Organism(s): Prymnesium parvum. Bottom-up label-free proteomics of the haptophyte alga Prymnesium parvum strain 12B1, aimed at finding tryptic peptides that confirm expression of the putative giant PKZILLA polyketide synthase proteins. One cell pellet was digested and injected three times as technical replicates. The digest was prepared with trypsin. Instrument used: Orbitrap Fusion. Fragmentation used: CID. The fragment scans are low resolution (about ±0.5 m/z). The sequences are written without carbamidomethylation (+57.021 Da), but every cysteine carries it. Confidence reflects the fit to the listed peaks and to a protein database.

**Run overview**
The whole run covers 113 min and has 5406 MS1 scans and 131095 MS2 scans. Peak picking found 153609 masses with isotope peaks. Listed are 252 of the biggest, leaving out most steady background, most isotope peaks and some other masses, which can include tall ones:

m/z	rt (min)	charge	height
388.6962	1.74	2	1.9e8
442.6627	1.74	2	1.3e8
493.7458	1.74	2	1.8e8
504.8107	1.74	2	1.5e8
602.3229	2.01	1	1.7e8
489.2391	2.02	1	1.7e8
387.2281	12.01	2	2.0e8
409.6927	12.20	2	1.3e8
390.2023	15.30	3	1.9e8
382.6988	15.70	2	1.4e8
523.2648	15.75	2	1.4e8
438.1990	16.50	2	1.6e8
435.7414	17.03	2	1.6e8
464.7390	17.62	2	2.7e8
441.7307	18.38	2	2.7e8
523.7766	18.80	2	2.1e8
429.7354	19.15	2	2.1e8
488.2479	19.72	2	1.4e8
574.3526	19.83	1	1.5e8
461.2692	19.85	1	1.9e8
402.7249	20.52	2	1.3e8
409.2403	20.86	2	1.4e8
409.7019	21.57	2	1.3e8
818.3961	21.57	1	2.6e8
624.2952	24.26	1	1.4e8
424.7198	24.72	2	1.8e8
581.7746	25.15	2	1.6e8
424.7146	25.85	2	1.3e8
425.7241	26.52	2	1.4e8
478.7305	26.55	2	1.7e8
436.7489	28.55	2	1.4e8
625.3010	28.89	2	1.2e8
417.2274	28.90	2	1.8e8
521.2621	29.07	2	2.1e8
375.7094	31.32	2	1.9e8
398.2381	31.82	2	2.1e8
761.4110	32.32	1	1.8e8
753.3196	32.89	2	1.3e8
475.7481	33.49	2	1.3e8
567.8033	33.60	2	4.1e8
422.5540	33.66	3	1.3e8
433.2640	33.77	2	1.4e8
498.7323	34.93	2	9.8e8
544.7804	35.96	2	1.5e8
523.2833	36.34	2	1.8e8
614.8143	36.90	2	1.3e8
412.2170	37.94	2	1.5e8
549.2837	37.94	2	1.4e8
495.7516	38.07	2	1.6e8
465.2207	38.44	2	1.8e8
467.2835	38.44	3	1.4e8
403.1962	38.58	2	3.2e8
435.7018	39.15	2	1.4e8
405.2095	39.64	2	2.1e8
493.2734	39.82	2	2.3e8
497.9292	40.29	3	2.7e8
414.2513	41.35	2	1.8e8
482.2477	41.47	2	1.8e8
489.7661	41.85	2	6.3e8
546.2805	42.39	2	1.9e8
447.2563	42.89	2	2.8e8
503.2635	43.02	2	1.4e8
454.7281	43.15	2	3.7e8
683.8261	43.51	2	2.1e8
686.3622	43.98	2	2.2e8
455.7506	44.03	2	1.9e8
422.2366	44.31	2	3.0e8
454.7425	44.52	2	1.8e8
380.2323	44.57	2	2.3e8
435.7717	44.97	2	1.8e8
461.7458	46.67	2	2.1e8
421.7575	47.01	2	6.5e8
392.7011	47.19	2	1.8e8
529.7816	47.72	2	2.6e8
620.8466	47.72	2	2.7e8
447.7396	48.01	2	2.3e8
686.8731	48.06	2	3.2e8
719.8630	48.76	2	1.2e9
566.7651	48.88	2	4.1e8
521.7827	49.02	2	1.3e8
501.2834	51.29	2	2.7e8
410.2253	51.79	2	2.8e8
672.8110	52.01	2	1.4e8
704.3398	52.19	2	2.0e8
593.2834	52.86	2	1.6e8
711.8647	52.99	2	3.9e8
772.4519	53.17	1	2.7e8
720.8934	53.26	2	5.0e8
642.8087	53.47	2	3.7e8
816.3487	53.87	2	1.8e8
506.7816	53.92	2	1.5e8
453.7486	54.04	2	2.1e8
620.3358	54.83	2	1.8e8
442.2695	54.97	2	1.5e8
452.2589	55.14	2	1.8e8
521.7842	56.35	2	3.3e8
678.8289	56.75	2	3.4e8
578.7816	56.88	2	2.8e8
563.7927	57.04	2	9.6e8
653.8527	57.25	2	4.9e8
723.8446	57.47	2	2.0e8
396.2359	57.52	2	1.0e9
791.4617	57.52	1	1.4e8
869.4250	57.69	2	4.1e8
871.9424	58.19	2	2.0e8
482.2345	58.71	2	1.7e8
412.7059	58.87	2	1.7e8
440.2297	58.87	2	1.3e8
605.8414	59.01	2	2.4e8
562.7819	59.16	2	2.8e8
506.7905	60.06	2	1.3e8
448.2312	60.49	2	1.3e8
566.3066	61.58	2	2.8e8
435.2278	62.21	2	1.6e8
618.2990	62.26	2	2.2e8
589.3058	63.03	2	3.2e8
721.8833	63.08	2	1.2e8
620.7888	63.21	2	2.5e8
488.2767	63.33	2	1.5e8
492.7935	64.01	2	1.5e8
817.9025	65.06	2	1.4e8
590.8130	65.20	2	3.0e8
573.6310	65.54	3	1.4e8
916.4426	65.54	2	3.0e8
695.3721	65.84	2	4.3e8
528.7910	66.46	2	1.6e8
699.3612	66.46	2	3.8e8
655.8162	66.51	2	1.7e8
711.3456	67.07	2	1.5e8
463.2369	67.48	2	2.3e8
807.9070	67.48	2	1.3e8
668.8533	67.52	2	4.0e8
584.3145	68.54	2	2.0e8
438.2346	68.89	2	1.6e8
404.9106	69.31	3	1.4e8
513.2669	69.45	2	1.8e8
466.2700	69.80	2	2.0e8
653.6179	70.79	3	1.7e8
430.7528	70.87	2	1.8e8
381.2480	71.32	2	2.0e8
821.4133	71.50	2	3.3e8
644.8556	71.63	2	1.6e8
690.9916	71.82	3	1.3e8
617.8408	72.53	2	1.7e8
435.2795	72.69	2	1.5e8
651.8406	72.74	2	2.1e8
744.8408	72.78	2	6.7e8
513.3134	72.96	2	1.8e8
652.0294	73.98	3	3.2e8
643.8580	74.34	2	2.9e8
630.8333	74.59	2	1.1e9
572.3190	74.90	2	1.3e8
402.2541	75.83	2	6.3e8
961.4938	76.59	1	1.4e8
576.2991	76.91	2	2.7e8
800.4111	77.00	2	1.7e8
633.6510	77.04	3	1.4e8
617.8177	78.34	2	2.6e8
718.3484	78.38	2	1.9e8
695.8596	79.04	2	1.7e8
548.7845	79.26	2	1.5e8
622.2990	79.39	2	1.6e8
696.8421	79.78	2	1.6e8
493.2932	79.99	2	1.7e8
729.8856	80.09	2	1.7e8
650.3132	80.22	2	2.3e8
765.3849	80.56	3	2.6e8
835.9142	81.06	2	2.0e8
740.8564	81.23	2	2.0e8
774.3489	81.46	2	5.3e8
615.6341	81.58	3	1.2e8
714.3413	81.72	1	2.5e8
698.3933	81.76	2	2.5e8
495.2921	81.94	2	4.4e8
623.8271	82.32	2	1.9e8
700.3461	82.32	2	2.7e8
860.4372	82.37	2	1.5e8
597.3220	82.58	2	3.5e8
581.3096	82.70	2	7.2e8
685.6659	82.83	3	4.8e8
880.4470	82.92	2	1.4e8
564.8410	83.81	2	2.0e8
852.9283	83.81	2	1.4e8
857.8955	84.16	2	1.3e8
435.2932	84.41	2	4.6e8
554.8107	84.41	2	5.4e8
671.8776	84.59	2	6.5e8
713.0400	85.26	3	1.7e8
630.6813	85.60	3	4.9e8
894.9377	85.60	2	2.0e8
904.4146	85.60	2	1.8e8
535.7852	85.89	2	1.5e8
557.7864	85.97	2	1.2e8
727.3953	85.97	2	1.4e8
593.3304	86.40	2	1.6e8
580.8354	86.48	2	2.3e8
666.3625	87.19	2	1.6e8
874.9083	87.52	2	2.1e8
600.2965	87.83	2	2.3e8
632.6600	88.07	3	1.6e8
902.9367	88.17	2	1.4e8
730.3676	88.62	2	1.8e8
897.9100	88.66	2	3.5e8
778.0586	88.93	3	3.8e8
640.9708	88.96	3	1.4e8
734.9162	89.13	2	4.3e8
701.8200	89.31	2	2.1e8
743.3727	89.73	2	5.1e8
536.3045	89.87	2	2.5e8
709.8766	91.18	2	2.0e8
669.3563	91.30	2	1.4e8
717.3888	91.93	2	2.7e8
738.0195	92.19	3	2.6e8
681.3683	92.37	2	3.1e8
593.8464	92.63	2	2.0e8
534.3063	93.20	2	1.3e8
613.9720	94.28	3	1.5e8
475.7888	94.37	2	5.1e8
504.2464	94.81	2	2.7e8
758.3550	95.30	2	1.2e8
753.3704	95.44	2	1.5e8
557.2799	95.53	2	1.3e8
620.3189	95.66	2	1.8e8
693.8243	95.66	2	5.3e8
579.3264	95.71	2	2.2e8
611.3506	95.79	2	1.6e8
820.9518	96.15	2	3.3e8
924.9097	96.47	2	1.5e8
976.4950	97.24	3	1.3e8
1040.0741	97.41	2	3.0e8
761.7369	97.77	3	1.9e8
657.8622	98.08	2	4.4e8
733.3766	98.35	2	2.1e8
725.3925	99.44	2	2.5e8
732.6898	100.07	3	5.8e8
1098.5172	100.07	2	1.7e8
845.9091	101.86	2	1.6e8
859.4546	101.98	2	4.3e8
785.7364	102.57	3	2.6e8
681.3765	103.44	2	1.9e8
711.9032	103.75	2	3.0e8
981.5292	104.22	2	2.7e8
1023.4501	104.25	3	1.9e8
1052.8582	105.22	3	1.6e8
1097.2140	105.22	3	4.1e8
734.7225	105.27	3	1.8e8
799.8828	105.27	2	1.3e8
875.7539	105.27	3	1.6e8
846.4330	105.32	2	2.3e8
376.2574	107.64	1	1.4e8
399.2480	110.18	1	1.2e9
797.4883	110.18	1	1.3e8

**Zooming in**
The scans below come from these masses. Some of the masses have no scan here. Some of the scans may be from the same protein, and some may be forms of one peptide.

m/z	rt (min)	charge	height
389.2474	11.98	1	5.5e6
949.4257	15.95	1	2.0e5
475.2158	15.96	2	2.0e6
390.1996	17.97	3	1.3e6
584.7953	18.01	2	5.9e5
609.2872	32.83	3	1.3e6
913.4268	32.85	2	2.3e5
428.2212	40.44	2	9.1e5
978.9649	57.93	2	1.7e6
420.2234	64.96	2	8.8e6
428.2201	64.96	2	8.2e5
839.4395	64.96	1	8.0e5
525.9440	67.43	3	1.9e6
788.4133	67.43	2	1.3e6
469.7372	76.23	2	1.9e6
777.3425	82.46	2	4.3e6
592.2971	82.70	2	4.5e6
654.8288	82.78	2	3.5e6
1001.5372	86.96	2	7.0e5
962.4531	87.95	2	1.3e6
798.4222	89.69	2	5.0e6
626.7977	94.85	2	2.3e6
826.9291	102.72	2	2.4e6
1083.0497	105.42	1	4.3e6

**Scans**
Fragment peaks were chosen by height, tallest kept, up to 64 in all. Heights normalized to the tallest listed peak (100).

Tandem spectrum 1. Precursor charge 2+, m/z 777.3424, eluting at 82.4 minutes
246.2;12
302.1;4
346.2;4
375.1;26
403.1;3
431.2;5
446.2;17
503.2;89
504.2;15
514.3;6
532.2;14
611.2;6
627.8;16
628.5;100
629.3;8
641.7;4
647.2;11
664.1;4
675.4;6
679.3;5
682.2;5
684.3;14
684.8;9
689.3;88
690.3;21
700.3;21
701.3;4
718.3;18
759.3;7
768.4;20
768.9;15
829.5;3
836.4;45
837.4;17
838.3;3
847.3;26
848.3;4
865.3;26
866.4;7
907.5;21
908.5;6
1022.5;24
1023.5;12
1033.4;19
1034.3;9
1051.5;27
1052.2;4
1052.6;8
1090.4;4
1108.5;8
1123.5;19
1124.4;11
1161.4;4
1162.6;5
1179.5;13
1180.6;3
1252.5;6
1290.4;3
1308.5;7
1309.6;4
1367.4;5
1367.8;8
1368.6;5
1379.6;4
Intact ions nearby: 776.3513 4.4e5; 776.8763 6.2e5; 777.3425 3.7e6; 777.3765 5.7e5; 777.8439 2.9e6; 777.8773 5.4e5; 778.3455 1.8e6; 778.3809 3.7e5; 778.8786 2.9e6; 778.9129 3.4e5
Peptide call: SVDETDAFWGAEAR (99%)
Matched peaks: 503.2 (y5); 689.3 (y6); 836.4 (y7); 1051.5 (b9); 865.3 (b8); 847.3 (b8-H2O); 375.1 (y3); 1022.5 (y9); 907.5 (y8); 700.3 (b7-H2O); 690.3 (y6 isotope); 768.4 (prec-H2O 2+); 1033.4 (b9-H2O); 1123.5 (y10); 718.3 (b7); 446.2 (y4); 837.4 (y7 isotope); 684.3 (y12 2+); 532.2 (b5); 1179.5 (b11); 246.2 (y2); 1023.5 (y9 isotope); 1124.4 (y10 isotope); 647.2 (b6); 1034.3 (b9-H2O isotope); 1367.8 (y12); 1108.5 (b10); 866.4 (b8 isotope); 1308.5 (b12); 514.3 (b5-H2O); 1252.5 (y11); 675.4 (y12-H2O 2+); 908.5 (y8 isotope); 1368.6 (y12 isotope); 431.2 (b4); 848.3 (b8-H2O isotope); 302.1 (b3); 1090.4 (b10-H2O); 1379.6 (b13); 1309.6 (b12 isotope); 1180.6 (b11 isotope); 403.1 (a4)

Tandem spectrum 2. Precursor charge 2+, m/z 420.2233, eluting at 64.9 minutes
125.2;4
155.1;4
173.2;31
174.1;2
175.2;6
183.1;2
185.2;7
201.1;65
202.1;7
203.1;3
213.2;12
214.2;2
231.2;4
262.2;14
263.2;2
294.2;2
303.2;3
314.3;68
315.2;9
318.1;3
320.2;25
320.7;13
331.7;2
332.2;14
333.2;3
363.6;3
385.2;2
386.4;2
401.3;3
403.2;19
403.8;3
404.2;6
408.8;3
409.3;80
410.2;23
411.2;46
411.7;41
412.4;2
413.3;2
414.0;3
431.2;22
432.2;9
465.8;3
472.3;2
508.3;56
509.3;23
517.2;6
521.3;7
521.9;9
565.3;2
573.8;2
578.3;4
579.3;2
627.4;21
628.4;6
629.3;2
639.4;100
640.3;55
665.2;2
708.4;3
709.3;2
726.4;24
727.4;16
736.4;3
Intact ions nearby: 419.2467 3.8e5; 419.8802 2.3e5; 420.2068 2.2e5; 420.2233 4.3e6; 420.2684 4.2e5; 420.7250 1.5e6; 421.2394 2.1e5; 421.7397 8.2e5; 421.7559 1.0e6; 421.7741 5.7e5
Peptide call: LSMVFSR (99%)
Matched peaks: 639.4 (y5); 409.3 (y3); 201.1 (b2); 508.3 (y4); 640.3 (y5 isotope); 411.2 (prec-H2O 2+); 173.2 (a2); 320.2 (y5 2+); 726.4 (y6); 410.2 (y3 isotope); 509.3 (y4 isotope); 431.2 (b4); 262.2 (y2); 332.2 (b3); 432.2 (b4 isotope); 175.2 (y1); 578.3 (b5); 708.4 (y6-H2O); 183.1 (b2-H2O); 413.3 (b4-H2O)

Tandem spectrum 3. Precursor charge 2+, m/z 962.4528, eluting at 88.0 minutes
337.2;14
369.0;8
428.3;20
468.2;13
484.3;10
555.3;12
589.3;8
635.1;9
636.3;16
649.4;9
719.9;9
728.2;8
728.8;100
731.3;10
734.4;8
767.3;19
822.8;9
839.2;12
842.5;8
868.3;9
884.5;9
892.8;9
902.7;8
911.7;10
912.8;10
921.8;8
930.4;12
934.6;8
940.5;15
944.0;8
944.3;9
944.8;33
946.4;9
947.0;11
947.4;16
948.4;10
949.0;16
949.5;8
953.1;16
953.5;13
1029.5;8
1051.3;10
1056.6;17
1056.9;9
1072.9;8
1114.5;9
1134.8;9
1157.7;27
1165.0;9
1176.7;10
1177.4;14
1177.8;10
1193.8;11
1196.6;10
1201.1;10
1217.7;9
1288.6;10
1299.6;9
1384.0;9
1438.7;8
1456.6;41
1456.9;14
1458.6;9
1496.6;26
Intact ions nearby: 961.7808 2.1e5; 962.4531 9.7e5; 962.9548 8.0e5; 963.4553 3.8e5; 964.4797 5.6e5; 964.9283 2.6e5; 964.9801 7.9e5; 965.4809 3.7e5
Peptide call: (-17.03)-QAGEVPAMTGDGVNDAPALK (90%)
Matched peaks: 728.8 (y15 2+); 1456.6 (y15); 1157.7 (y12); 1496.6 (b16); 428.3 (y4); 767.3 (b8); 1056.6 (y11); 636.3 (b7); 468.2 (b5); 953.5 (prec-H2O 2+); 1288.6 (y13); 1196.6 (b13); 868.3 (b9); 884.5 (y9); 369.0 (b4); 728.2 (y7); 1438.7 (y15-H2O)

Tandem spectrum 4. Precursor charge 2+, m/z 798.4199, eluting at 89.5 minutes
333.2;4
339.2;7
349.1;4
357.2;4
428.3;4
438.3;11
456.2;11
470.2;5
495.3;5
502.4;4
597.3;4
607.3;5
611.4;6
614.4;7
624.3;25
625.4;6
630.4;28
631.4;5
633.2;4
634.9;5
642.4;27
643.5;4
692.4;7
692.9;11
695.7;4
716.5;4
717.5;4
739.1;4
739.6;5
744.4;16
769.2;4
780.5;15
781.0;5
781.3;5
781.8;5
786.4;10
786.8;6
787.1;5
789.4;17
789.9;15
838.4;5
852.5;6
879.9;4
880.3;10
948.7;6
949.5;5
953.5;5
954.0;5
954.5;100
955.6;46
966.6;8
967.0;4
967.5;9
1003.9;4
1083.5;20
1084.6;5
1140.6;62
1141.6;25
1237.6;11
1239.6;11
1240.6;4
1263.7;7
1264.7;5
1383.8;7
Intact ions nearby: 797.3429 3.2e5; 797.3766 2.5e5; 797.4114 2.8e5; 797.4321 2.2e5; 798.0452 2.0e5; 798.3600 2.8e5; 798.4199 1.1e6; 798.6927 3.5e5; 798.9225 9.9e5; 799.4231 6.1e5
Peptide call: VLGSVGEPINPEAWK (99%)
Matched peaks: 954.5 (y8); 1140.6 (y10); 955.6 (y8 isotope); 630.4 (y5); 642.4 (b7); 624.3 (b7-H2O); 1141.6 (y10 isotope); 1083.5 (y9); 789.4 (prec-H2O 2+); 744.4 (y6); 1239.6 (y11); 438.3 (b5-H2O); 456.2 (b5); 966.6 (b10); 614.4 (a7); 339.2 (b4-H2O); 692.4 (y13 2+); 1263.7 (b13); 1383.8 (y13); 852.5 (b9); 948.7 (b10-H2O); 625.4 (b7-H2O isotope); 1084.6 (y9 isotope); 739.6 (b8); 1264.7 (b13 isotope); 631.4 (y5 isotope); 495.3 (b6-H2O); 333.2 (y2); 1240.6 (y11 isotope); 643.5 (b7 isotope); 357.2 (b4); 428.3 (a5)

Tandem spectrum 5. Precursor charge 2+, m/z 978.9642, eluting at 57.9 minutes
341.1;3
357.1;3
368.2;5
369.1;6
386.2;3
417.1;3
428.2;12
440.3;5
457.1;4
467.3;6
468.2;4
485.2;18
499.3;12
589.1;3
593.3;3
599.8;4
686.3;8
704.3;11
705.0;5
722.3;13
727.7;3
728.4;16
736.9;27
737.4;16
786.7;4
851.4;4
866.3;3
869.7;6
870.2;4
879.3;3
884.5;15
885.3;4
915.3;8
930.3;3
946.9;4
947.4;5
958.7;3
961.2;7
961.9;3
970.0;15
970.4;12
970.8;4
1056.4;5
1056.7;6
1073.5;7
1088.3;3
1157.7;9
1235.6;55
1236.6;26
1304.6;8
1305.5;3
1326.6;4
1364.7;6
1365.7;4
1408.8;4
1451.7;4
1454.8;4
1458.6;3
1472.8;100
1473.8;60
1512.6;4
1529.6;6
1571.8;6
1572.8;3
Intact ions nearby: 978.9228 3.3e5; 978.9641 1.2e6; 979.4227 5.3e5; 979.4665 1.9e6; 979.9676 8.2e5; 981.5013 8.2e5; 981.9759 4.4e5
Against scan 3, the neutral mass is about 33.02 Da heavier. The peaks in common include that scan's y4, y7, y9 and y12. Shifted by that mass: that scan's b16 to 1529.6.
Peptide call: QAGEVPAM(+15.99)TGDGVNDAPALK (99%)
Matched peaks: 1472.8 (y15); 1473.8 (y15 isotope); 736.9 (y15 2+); 485.2 (b5); 728.4 (y7); 970.0 (prec-H2O 2+); 884.5 (y9); 499.3 (y5); 428.2 (y4); 1157.7 (y12); 1304.6 (y13); 1073.5 (b11); 1529.6 (b16); 369.1 (b4-NH3); 467.3 (b5-H2O); 1571.8 (y16); 368.2 (b4-H2O); 1056.4 (b11-NH3); 1512.6 (b16-NH3); 885.3 (y9 isotope); 1454.8 (y15-H2O); 1326.6 (b14-NH3); 386.2 (b4); 1572.8 (y16 isotope); 1305.5 (y13 isotope); 1458.6 (b15)

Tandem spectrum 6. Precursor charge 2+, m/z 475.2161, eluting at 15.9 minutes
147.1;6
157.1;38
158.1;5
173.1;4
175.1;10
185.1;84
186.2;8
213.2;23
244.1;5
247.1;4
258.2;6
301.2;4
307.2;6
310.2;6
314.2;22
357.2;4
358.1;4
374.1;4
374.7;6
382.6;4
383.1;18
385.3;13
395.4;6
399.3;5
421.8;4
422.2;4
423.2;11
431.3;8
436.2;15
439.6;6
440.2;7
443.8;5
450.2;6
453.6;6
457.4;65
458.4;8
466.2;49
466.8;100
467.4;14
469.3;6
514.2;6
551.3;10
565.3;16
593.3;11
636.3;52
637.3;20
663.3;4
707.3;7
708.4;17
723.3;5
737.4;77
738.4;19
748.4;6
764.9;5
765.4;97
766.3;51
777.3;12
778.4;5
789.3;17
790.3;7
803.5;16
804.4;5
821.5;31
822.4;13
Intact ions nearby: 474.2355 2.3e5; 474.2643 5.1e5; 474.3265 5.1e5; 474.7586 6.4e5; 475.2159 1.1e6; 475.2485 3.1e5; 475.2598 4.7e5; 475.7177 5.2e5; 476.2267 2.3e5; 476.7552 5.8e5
Peptide call: ALEAEECK (99%)
Matched peaks: 765.4 (y6); 185.1 (b2); 636.3 (y5); 766.3 (y6 isotope); 466.2 (prec-H2O 2+); 157.1 (a2); 314.2 (b3); 637.3 (y5 isotope); 383.1 (y6 2+); 803.5 (b7); 565.3 (y4); 436.2 (y3); 385.3 (b4); 748.4 (y6-NH3); 514.2 (b5); 147.1 (y1); 307.2 (y2); 804.4 (b7 isotope); 357.2 (a4)

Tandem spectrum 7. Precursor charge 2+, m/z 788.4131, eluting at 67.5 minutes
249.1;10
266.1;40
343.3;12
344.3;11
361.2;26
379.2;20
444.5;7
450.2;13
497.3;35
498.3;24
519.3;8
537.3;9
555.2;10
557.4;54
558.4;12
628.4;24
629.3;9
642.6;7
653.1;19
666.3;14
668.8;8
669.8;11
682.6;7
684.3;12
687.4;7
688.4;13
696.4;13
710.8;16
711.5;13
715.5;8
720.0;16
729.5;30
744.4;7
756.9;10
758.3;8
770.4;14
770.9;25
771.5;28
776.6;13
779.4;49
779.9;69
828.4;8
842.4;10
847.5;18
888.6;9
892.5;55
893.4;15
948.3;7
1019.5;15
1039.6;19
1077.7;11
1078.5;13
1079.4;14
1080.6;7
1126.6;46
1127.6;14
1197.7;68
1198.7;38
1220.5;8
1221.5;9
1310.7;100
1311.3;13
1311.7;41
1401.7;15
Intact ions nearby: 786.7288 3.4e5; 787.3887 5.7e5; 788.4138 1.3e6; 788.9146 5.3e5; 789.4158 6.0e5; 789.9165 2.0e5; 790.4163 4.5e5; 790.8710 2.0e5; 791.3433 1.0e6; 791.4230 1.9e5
Peptide call: HQIASFYTAPTAIR (99%)
Matched peaks: 1310.7 (y12); 779.9 (prec-H2O 2+); 1197.7 (y11); 892.5 (y8); 557.4 (y5); 1126.6 (y10); 266.1 (b2); 1198.7 (y11 isotope); 729.5 (y7); 361.2 (b3-H2O); 628.4 (y6); 379.2 (b3); 1039.6 (y9); 847.5 (b7); 720.0 (y13 2+); 1401.7 (b13); 893.4 (y8 isotope); 1019.5 (b9); 666.3 (b6-H2O); 1127.6 (y10 isotope); 450.2 (b4); 684.3 (b6); 558.4 (y5 isotope); 249.1 (b2-NH3); 537.3 (b5); 629.3 (y6 isotope); 519.3 (b5-H2O)

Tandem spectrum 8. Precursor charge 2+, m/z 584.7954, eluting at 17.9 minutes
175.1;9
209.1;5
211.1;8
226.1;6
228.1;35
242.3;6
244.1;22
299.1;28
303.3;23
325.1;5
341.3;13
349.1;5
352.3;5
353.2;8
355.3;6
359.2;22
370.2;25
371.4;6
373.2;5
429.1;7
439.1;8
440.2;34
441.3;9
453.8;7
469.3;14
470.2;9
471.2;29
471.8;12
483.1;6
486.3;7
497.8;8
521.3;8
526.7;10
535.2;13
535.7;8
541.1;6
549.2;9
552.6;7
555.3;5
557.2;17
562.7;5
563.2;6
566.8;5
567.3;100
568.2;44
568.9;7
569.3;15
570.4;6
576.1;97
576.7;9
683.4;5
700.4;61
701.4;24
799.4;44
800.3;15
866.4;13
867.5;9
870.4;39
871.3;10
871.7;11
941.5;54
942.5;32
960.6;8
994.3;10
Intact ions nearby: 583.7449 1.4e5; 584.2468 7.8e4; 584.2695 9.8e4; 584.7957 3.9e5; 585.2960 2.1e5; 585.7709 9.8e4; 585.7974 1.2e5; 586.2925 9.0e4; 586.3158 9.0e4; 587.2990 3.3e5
Peptide call: VQAAVMEHQR (99%)
Matched peaks: 576.1 (prec-H2O 2+); 700.4 (y5); 941.5 (y8); 799.4 (y6); 870.4 (y7); 228.1 (b2); 440.2 (y3); 942.5 (y8 isotope); 471.2 (y8 2+); 299.1 (b3); 370.2 (b4); 701.4 (y5 isotope); 303.3 (y2); 800.3 (y6 isotope); 569.3 (y4); 469.3 (b5); 535.2 (y9 2+); 866.4 (b8); 871.3 (y7 isotope); 867.5 (b8 isotope); 441.3 (y3 isotope); 175.1 (y1); 211.1 (b2-NH3); 353.2 (b4-NH3); 570.4 (y4 isotope); 371.4 (b4 isotope); 352.3 (b4-H2O); 683.4 (y5-NH3)

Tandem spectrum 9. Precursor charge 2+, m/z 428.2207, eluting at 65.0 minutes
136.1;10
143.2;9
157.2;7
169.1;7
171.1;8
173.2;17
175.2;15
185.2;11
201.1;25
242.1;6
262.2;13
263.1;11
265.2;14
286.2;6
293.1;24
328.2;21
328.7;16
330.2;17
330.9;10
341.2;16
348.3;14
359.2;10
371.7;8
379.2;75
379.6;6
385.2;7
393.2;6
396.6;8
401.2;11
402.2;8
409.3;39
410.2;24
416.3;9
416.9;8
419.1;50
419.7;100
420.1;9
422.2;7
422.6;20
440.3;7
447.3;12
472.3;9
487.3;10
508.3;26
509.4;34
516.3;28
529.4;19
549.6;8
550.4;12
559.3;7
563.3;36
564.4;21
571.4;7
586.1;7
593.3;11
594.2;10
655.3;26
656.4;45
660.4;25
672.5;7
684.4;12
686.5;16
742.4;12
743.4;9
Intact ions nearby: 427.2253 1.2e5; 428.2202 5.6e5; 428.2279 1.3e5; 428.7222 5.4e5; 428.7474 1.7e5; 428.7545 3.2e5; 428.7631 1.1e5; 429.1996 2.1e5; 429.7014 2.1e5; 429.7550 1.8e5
Against scan 2, this peptide measures about 15.99 Da heavier. The peaks in common include scan 2's b2, y1, y2, y3 and y4. Shifted by that mass, divided by the ion's charge: that scan's b3 to 348.3, b4 to 447.3, y5 to 655.3, y5 2+ to 328.2, y6 to 742.4.
Peptide call: LSM(+15.99)VFSR (99%)
Matched peaks: 419.7 (prec-H2O 2+); 409.3 (y3); 508.3 (y4); 655.3 (y5); 201.1 (b2); 328.2 (y5 2+); 330.2 (b3-H2O); 173.2 (a2); 175.2 (y1); 348.3 (b3); 262.2 (y2); 742.4 (y6); 447.3 (b4); 371.7 (y6 2+); 157.2 (y1-H2O)

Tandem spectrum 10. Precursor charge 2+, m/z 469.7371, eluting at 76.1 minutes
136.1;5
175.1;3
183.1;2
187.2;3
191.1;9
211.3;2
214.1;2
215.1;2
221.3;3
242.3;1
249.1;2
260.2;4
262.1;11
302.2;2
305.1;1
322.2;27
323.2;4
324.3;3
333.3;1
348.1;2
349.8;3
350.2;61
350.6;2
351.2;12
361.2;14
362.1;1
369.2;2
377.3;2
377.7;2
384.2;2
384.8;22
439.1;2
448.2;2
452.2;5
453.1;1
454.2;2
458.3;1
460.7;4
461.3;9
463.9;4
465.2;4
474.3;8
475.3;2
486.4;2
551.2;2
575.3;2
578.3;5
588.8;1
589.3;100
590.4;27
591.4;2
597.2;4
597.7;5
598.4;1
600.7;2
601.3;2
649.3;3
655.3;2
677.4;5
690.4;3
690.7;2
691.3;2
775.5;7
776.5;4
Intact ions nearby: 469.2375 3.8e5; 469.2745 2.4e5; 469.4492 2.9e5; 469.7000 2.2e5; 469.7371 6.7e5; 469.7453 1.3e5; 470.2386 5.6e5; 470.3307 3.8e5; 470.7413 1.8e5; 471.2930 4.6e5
Peptide call: YWDLVSR (99%)
Matched peaks: 589.3 (y5); 350.2 (b2); 322.2 (a2); 590.4 (y5 isotope); 361.2 (y3); 262.1 (y2); 474.3 (y4); 775.5 (y6); 578.3 (b4); 677.4 (b5); 465.2 (b3); 776.5 (y6 isotope); 460.7 (prec-H2O 2+); 175.1 (y1); 649.3 (a5); 475.3 (y4 isotope); 362.1 (y3 isotope)

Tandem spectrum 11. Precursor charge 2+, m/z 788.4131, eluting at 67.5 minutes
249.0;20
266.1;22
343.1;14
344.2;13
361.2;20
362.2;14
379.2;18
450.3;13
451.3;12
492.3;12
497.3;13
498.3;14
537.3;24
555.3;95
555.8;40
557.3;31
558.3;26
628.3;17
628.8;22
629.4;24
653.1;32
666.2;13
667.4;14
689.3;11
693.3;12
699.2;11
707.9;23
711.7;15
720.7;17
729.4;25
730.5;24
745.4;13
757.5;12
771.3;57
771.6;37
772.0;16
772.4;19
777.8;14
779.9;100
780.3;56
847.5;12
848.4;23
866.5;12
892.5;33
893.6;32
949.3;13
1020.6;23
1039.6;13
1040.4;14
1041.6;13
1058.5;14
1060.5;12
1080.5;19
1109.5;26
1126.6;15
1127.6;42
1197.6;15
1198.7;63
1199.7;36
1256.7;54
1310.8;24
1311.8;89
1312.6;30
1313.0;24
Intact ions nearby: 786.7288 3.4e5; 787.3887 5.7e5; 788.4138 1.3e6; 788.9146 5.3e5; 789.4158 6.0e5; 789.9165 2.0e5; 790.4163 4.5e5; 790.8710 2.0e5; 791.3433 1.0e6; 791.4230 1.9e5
The same precursor as scan 7 and at about the same time. The peaks in common include that scan's y5, y6, y7, y8, y9, y10, y11 and y12.
Peptide call: HQIASFYTAPTAIR (99%)
Matched peaks: 779.9 (prec-H2O 2+); 780.3 (prec-NH3 2+); 892.5 (y8); 557.3 (y5); 1109.5 (y10-NH3); 729.4 (y7); 537.3 (b5); 1310.8 (y12); 266.1 (b2); 249.0 (b2-NH3); 361.2 (b3-H2O); 379.2 (b3); 628.3 (y6); 1197.6 (y11); 1126.6 (y10); 667.4 (b6-NH3); 450.3 (b4); 1039.6 (y9); 666.2 (b6-H2O); 847.5 (b7)

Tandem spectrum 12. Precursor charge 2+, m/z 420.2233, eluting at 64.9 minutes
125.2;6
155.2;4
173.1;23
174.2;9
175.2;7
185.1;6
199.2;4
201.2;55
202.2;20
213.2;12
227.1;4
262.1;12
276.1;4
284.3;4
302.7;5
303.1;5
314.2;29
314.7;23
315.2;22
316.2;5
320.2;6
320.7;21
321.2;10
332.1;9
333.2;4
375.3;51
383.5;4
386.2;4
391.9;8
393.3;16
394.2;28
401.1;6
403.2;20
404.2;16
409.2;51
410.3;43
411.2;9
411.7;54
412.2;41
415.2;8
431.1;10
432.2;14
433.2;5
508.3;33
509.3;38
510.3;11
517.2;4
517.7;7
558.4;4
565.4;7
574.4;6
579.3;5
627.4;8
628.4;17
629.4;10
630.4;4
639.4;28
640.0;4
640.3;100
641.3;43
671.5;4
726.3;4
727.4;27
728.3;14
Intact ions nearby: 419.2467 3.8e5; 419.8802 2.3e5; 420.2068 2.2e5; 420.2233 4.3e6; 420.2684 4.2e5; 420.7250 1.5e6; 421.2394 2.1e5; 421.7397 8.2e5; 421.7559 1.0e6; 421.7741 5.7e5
The same precursor as scan 2 and at about the same time. The peaks in common include that scan's b3, b4, y2, y3, y4, y5, y5 2+ and y6.
Peptide call: LSMVFSR (99%)
Matched peaks: 201.2 (b2); 411.7 (prec-H2O 2+); 409.2 (y3); 412.2 (prec-NH3 2+); 508.3 (y4); 314.2 (b3-H2O); 639.4 (y5); 173.1 (a2); 262.1 (y2); 431.1 (b4); 332.1 (b3); 320.2 (y5 2+); 726.3 (y6)

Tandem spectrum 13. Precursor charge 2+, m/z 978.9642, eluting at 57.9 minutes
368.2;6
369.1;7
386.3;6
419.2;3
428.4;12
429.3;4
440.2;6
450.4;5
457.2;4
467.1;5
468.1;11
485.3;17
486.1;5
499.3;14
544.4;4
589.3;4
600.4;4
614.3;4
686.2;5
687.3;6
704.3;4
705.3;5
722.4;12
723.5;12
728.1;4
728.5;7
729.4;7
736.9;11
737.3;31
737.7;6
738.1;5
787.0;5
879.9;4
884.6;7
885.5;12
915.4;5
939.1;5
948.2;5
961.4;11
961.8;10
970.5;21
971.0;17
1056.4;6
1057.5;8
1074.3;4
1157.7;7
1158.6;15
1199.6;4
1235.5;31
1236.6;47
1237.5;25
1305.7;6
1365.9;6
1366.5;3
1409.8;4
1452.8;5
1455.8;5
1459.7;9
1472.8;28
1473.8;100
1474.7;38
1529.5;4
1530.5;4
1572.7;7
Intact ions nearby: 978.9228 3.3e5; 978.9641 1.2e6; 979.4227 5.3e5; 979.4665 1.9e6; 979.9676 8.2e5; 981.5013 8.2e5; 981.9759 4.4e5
The same precursor as scan 5 and at about the same time. The peaks in common include scan 5's b5, y4, y5, y7, y9, y12, y15 and y15 2+.
Peptide call: QAGEVPAM(+15.99)TGDGVNDAPALK (99%)
Matched peaks: 737.3 (y15 2+); 1472.8 (y15); 485.3 (b5); 499.3 (y5); 428.4 (y4); 884.6 (y9); 1157.7 (y12); 369.1 (b4-NH3); 728.5 (y7); 386.3 (b4); 1056.4 (b11-NH3); 368.2 (b4-H2O); 1455.8 (y15-NH3); 429.3 (y4 isotope); 614.3 (y6)

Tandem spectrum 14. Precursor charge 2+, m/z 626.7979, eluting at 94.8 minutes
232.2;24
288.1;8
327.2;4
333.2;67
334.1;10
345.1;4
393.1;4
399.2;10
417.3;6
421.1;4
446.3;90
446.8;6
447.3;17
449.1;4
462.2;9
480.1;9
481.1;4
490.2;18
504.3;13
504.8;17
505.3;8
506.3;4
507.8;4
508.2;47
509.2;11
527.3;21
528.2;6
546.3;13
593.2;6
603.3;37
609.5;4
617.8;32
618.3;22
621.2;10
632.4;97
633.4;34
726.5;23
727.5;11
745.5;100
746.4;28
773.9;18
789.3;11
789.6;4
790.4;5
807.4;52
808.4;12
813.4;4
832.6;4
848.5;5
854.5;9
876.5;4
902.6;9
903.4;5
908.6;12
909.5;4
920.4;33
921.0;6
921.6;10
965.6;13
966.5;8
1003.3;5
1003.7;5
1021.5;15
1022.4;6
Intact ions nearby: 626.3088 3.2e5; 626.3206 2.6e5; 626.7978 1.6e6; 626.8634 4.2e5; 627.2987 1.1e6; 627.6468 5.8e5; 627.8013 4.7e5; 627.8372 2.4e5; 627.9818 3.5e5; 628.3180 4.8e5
Peptide call: DGDGYLWITGR (99%)
Matched peaks: 745.5 (y6); 632.4 (y5); 446.3 (y4); 333.2 (y3); 807.4 (b7); 508.2 (b5); 603.3 (b6-H2O); 633.4 (y5 isotope); 920.4 (b8); 617.8 (prec-H2O 2+); 746.4 (y6 isotope); 232.2 (y2); 490.2 (b5-H2O); 1021.5 (b9); 965.6 (y8); 808.4 (b7 isotope); 908.6 (y7); 509.2 (b5 isotope); 789.3 (b7-H2O); 621.2 (b6); 966.5 (y8 isotope); 288.1 (b3); 1022.4 (b9 isotope); 345.1 (b4); 909.5 (y7 isotope); 327.2 (b4-H2O)

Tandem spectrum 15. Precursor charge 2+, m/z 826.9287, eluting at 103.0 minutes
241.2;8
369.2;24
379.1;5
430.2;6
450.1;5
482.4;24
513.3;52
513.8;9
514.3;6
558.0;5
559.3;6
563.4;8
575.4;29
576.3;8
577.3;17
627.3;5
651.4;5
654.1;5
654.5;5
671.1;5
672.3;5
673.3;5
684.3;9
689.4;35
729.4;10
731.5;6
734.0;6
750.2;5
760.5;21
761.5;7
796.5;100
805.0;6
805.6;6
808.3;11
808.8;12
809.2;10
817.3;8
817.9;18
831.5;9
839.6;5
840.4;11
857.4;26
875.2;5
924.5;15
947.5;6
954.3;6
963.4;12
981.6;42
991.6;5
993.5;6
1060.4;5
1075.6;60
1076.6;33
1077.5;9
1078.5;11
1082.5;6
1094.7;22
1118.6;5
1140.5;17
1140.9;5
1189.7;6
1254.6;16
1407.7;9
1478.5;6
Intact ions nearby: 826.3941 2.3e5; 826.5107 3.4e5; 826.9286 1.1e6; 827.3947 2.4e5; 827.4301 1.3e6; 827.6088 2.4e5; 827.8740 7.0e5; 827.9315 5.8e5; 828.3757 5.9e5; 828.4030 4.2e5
Peptide call: EGVLCIGQPWPGIAR (99%)
Matched peaks: 796.5 (y7); 513.3 (y5); 981.6 (y9); 857.4 (b8); 1094.7 (y10); 817.9 (prec-H2O 2+); 1140.5 (b10); 1254.6 (y11); 924.5 (y8); 840.4 (b8-NH3); 729.4 (b7); 1407.7 (b13); 684.3 (y12 2+); 734.0 (y13 2+); 559.3 (b5)

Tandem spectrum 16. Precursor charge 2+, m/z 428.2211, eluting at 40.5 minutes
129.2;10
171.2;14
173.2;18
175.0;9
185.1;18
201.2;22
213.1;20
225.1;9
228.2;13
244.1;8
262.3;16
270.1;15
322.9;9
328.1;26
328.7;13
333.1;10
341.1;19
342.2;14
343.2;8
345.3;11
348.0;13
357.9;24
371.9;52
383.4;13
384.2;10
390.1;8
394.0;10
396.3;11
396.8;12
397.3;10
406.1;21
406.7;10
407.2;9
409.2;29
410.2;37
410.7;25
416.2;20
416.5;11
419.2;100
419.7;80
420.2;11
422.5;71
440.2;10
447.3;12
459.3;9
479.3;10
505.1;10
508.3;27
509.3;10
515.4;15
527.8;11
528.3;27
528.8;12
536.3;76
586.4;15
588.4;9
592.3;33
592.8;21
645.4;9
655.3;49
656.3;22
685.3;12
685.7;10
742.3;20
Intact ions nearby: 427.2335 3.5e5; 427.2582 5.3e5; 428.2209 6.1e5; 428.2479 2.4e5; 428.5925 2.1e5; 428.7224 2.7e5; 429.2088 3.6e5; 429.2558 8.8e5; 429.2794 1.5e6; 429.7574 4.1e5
The same precursor as scan 9, but 25 min earlier. The peaks in common include that scan's b4, y1, y2, y3, y4, y5, y6 and y6 2+.
Peptide call: LSM(+15.99)VFSR (99%)
Matched peaks: 419.2 (prec-H2O 2+); 371.9 (y6 2+); 655.3 (y5); 409.2 (y3); 508.3 (y4); 201.2 (b2); 656.3 (y5 isotope); 742.3 (y6); 173.2 (a2); 262.3 (y2); 447.3 (b4); 509.3 (y4 isotope); 175.0 (y1); 244.1 (y2-H2O)

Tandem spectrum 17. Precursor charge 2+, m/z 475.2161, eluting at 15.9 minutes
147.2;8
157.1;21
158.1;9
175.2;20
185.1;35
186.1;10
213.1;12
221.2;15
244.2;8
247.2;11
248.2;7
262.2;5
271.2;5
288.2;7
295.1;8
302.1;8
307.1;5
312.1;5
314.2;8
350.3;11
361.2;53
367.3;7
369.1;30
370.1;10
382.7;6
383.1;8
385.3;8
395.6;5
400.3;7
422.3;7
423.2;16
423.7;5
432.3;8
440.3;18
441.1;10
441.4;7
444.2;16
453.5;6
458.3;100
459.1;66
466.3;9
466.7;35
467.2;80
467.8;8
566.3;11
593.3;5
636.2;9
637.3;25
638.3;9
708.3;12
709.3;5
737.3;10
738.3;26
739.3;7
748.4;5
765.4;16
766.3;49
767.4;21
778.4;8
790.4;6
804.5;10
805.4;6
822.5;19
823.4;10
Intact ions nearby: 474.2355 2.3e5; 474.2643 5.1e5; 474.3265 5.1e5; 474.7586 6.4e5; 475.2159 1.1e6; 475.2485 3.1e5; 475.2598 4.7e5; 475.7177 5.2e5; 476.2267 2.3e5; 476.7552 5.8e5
Same precursor as scan 6 and at about the same time. Recurring here: scan 6's b2, b3, b4, y1, y2, y5, y6 and y6 2+.
Peptide call: ALEAEECK (90%)
Matched peaks: 466.7 (prec-H2O 2+); 185.1 (b2); 157.1 (a2); 765.4 (y6); 636.2 (y5); 147.2 (y1); 314.2 (b3); 385.3 (b4); 383.1 (y6 2+); 367.3 (b4-H2O); 307.1 (y2); 748.4 (y6-NH3)

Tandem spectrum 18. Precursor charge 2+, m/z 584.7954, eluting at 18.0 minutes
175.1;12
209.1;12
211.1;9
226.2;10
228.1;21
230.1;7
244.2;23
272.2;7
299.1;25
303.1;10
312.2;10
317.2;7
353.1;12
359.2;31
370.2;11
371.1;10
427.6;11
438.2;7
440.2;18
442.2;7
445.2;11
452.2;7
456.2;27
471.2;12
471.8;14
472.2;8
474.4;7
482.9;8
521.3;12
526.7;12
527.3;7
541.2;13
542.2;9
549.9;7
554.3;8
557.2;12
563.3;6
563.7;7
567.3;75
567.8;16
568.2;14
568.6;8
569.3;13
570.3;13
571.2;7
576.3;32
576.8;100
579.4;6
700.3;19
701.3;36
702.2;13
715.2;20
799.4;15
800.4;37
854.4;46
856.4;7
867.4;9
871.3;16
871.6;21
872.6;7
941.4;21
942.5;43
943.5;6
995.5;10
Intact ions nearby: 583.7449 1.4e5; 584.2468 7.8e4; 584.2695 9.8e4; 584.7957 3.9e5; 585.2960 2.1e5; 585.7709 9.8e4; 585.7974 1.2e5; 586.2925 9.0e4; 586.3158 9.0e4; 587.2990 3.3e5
Same precursor as scan 8 and at about the same time. Shared peaks include that scan's y1, y2, y3, y4, y5, y6, y8 and y8 2+.
Peptide call: VQAAVMEHQR (99%)
Matched peaks: 299.1 (b3); 228.1 (b2); 941.4 (y8); 700.3 (y5); 440.2 (y3); 799.4 (y6); 569.3 (y4); 175.1 (y1); 353.1 (b4-NH3); 471.2 (y8 2+); 370.2 (b4); 303.1 (y2); 211.1 (b2-NH3); 452.2 (b5-NH3)

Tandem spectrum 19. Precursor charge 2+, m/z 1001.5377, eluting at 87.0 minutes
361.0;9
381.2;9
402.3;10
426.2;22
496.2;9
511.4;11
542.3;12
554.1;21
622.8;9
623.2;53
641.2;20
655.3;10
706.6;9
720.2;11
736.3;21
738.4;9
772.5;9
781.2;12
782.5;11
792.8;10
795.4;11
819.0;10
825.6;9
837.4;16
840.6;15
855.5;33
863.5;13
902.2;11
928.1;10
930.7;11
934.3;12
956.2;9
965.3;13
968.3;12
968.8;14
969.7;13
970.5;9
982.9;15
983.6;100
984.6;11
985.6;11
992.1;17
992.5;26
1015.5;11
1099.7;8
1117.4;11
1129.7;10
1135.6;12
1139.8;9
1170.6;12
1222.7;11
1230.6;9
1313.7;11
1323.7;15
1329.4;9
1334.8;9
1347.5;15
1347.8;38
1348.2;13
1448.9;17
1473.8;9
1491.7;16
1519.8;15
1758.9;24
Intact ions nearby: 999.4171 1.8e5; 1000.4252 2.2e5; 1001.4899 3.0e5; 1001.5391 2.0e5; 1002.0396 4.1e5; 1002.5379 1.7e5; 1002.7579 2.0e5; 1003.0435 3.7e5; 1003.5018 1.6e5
Peptide call: AAIGGLATPDHIICTPGLPK (99%)
Matched peaks: 1347.8 (y12); 992.5 (prec-H2O 2+); 1758.9 (b18); 554.1 (b7); 1448.9 (y13); 1491.7 (b15); 1519.8 (y14); 1135.6 (y10); 511.4 (y5); 930.7 (y18 2+); 655.3 (b8); 772.5 (y7); 1230.6 (b13); 1473.8 (b15-H2O); 1099.7 (b12-H2O)

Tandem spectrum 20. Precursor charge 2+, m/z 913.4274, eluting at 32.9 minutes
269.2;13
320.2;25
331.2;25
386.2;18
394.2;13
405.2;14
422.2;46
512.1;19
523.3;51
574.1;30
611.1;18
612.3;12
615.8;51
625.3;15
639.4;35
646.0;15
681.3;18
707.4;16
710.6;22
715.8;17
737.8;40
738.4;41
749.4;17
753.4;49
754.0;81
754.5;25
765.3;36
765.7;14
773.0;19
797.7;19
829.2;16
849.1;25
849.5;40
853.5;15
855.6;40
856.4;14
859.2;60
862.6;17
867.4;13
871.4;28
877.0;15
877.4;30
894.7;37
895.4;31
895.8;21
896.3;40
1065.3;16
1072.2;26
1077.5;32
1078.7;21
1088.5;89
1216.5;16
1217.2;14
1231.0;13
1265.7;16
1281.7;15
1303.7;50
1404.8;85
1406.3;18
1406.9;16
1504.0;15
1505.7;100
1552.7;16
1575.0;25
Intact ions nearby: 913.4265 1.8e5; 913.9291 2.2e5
Peptide call: GGHAVTSQPELSEEEQK (99%)
Matched peaks: 1088.5 (y9); 1404.8 (y12); 523.3 (b6); 1303.7 (y11); 422.2 (b5); 738.4 (b8); 1077.5 (b11); 386.2 (y3-H2O); 749.4 (y6); 1216.5 (y10); 405.2 (b5-NH3); 394.2 (a5)

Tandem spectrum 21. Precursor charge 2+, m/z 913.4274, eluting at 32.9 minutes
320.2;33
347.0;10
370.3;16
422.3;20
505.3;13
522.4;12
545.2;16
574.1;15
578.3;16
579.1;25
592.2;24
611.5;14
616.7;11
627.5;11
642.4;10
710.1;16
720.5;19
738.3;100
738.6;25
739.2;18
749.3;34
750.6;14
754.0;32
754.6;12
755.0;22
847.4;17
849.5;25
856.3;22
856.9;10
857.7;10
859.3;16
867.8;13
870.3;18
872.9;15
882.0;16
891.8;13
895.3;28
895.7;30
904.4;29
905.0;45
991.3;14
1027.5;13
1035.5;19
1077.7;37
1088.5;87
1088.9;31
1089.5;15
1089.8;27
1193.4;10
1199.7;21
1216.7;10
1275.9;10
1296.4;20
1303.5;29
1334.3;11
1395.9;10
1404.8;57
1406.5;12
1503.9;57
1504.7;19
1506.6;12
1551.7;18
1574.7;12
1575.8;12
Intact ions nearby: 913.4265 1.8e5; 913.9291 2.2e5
Same precursor as scan 20 and at about the same time. Shared peaks include that scan's b5, b8, b11, y6, y9, y10, y11 and y12.
Peptide call: GGHAVTSQPELSEEEQK (99%)
Matched peaks: 738.3 (b8); 1088.5 (y9); 1404.8 (y12); 1503.9 (y13); 1077.7 (b11); 749.3 (y6); 1303.5 (y11); 904.4 (prec-H2O 2+); 592.2 (b7-H2O); 1199.7 (y10-NH3); 422.3 (b5); 720.5 (b8-H2O); 1551.7 (b15); 505.3 (b6-H2O); 1574.7 (y14); 1575.8 (y14 isotope); 1216.7 (y10)

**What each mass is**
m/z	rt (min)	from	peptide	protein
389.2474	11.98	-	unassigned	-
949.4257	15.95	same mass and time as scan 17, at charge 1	ALEAEECK	Acetyl-coenzyme A synthetase (A0AB34IKA5)
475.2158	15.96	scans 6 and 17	ALEAEECK	Acetyl-coenzyme A synthetase (A0AB34IKA5)
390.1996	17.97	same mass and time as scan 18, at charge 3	VQAAVMEHQR	DUF2470 domain-containing protein (A0AB34IDR1)
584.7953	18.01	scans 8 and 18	VQAAVMEHQR	DUF2470 domain-containing protein (A0AB34IDR1)
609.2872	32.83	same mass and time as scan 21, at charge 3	GGHAVTSQPELSEEEQK	DUF2470 domain-containing protein (A0AB34IDR1)
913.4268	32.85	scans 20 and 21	GGHAVTSQPELSEEEQK	DUF2470 domain-containing protein (A0AB34IDR1)
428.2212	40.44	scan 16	LSM(+15.99)VFSR	P-type Ca(2+) transporter (A0AB34JMQ3)
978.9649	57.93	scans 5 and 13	QAGEVPAM(+15.99)TGDGVNDAPALK	P-type Ca(2+) transporter (A0AB34JMQ3)
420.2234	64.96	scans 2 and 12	LSMVFSR	P-type Ca(2+) transporter (A0AB34JMQ3)
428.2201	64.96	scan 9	LSM(+15.99)VFSR	P-type Ca(2+) transporter (A0AB34JMQ3)
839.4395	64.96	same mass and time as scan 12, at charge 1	LSMVFSR	P-type Ca(2+) transporter (A0AB34JMQ3)
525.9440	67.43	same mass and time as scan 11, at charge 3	HQIASFYTAPTAIR	Acetyl-coenzyme A synthetase (A0AB34IKA5)
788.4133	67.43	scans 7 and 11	HQIASFYTAPTAIR	Acetyl-coenzyme A synthetase (A0AB34IKA5)
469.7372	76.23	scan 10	YWDLVSR	Acetyl-coenzyme A synthetase (A0AB34IKA5)
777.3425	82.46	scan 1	SVDETDAFWGAEAR	Acetyl-coenzyme A synthetase (A0AB34IKA5)
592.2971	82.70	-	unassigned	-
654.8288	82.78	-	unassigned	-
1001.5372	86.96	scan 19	AAIGGLATPDHIICTPGLPK	Acetyl-coenzyme A synthetase (A0AB34IKA5)
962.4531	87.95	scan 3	(-17.03)-QAGEVPAMTGDGVNDAPALK	P-type Ca(2+) transporter (A0AB34JMQ3)
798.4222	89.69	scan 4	VLGSVGEPINPEAWK	Acetyl-coenzyme A synthetase (A0AB34IKA5)
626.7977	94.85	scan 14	DGDGYLWITGR	Acetyl-coenzyme A synthetase (A0AB34IKA5)
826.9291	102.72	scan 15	EGVLCIGQPWPGIAR	Acetyl-coenzyme A synthetase (A0AB34IKA5)
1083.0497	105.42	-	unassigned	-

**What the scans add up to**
- Scans 1, 4, 6, 7, 10, 11, 14, 15, 17 and 19: 8 peptides of Acetyl-coenzyme A synthetase (AB1Y20_011874, A0AB34IKA5). These scans cover residues 33-46, 203-210, 340-360, 380-394, 461-475, 505-515 and 585-604 of its 651 residues.
- Scans 2, 3, 5, 9, 12, 13 and 16: 2 peptides of P-type Ca(2+) transporter (AB1Y20_021595, A0AB34JMQ3). These scans cover residues 725-731 and 746-765 of its 1084 residues.
- Scans 8, 18, 20 and 21: 2 peptides of DUF2470 domain-containing protein (AB1Y20_016352, A0AB34IDR1). These scans cover residues 65-91 of its 358 residues.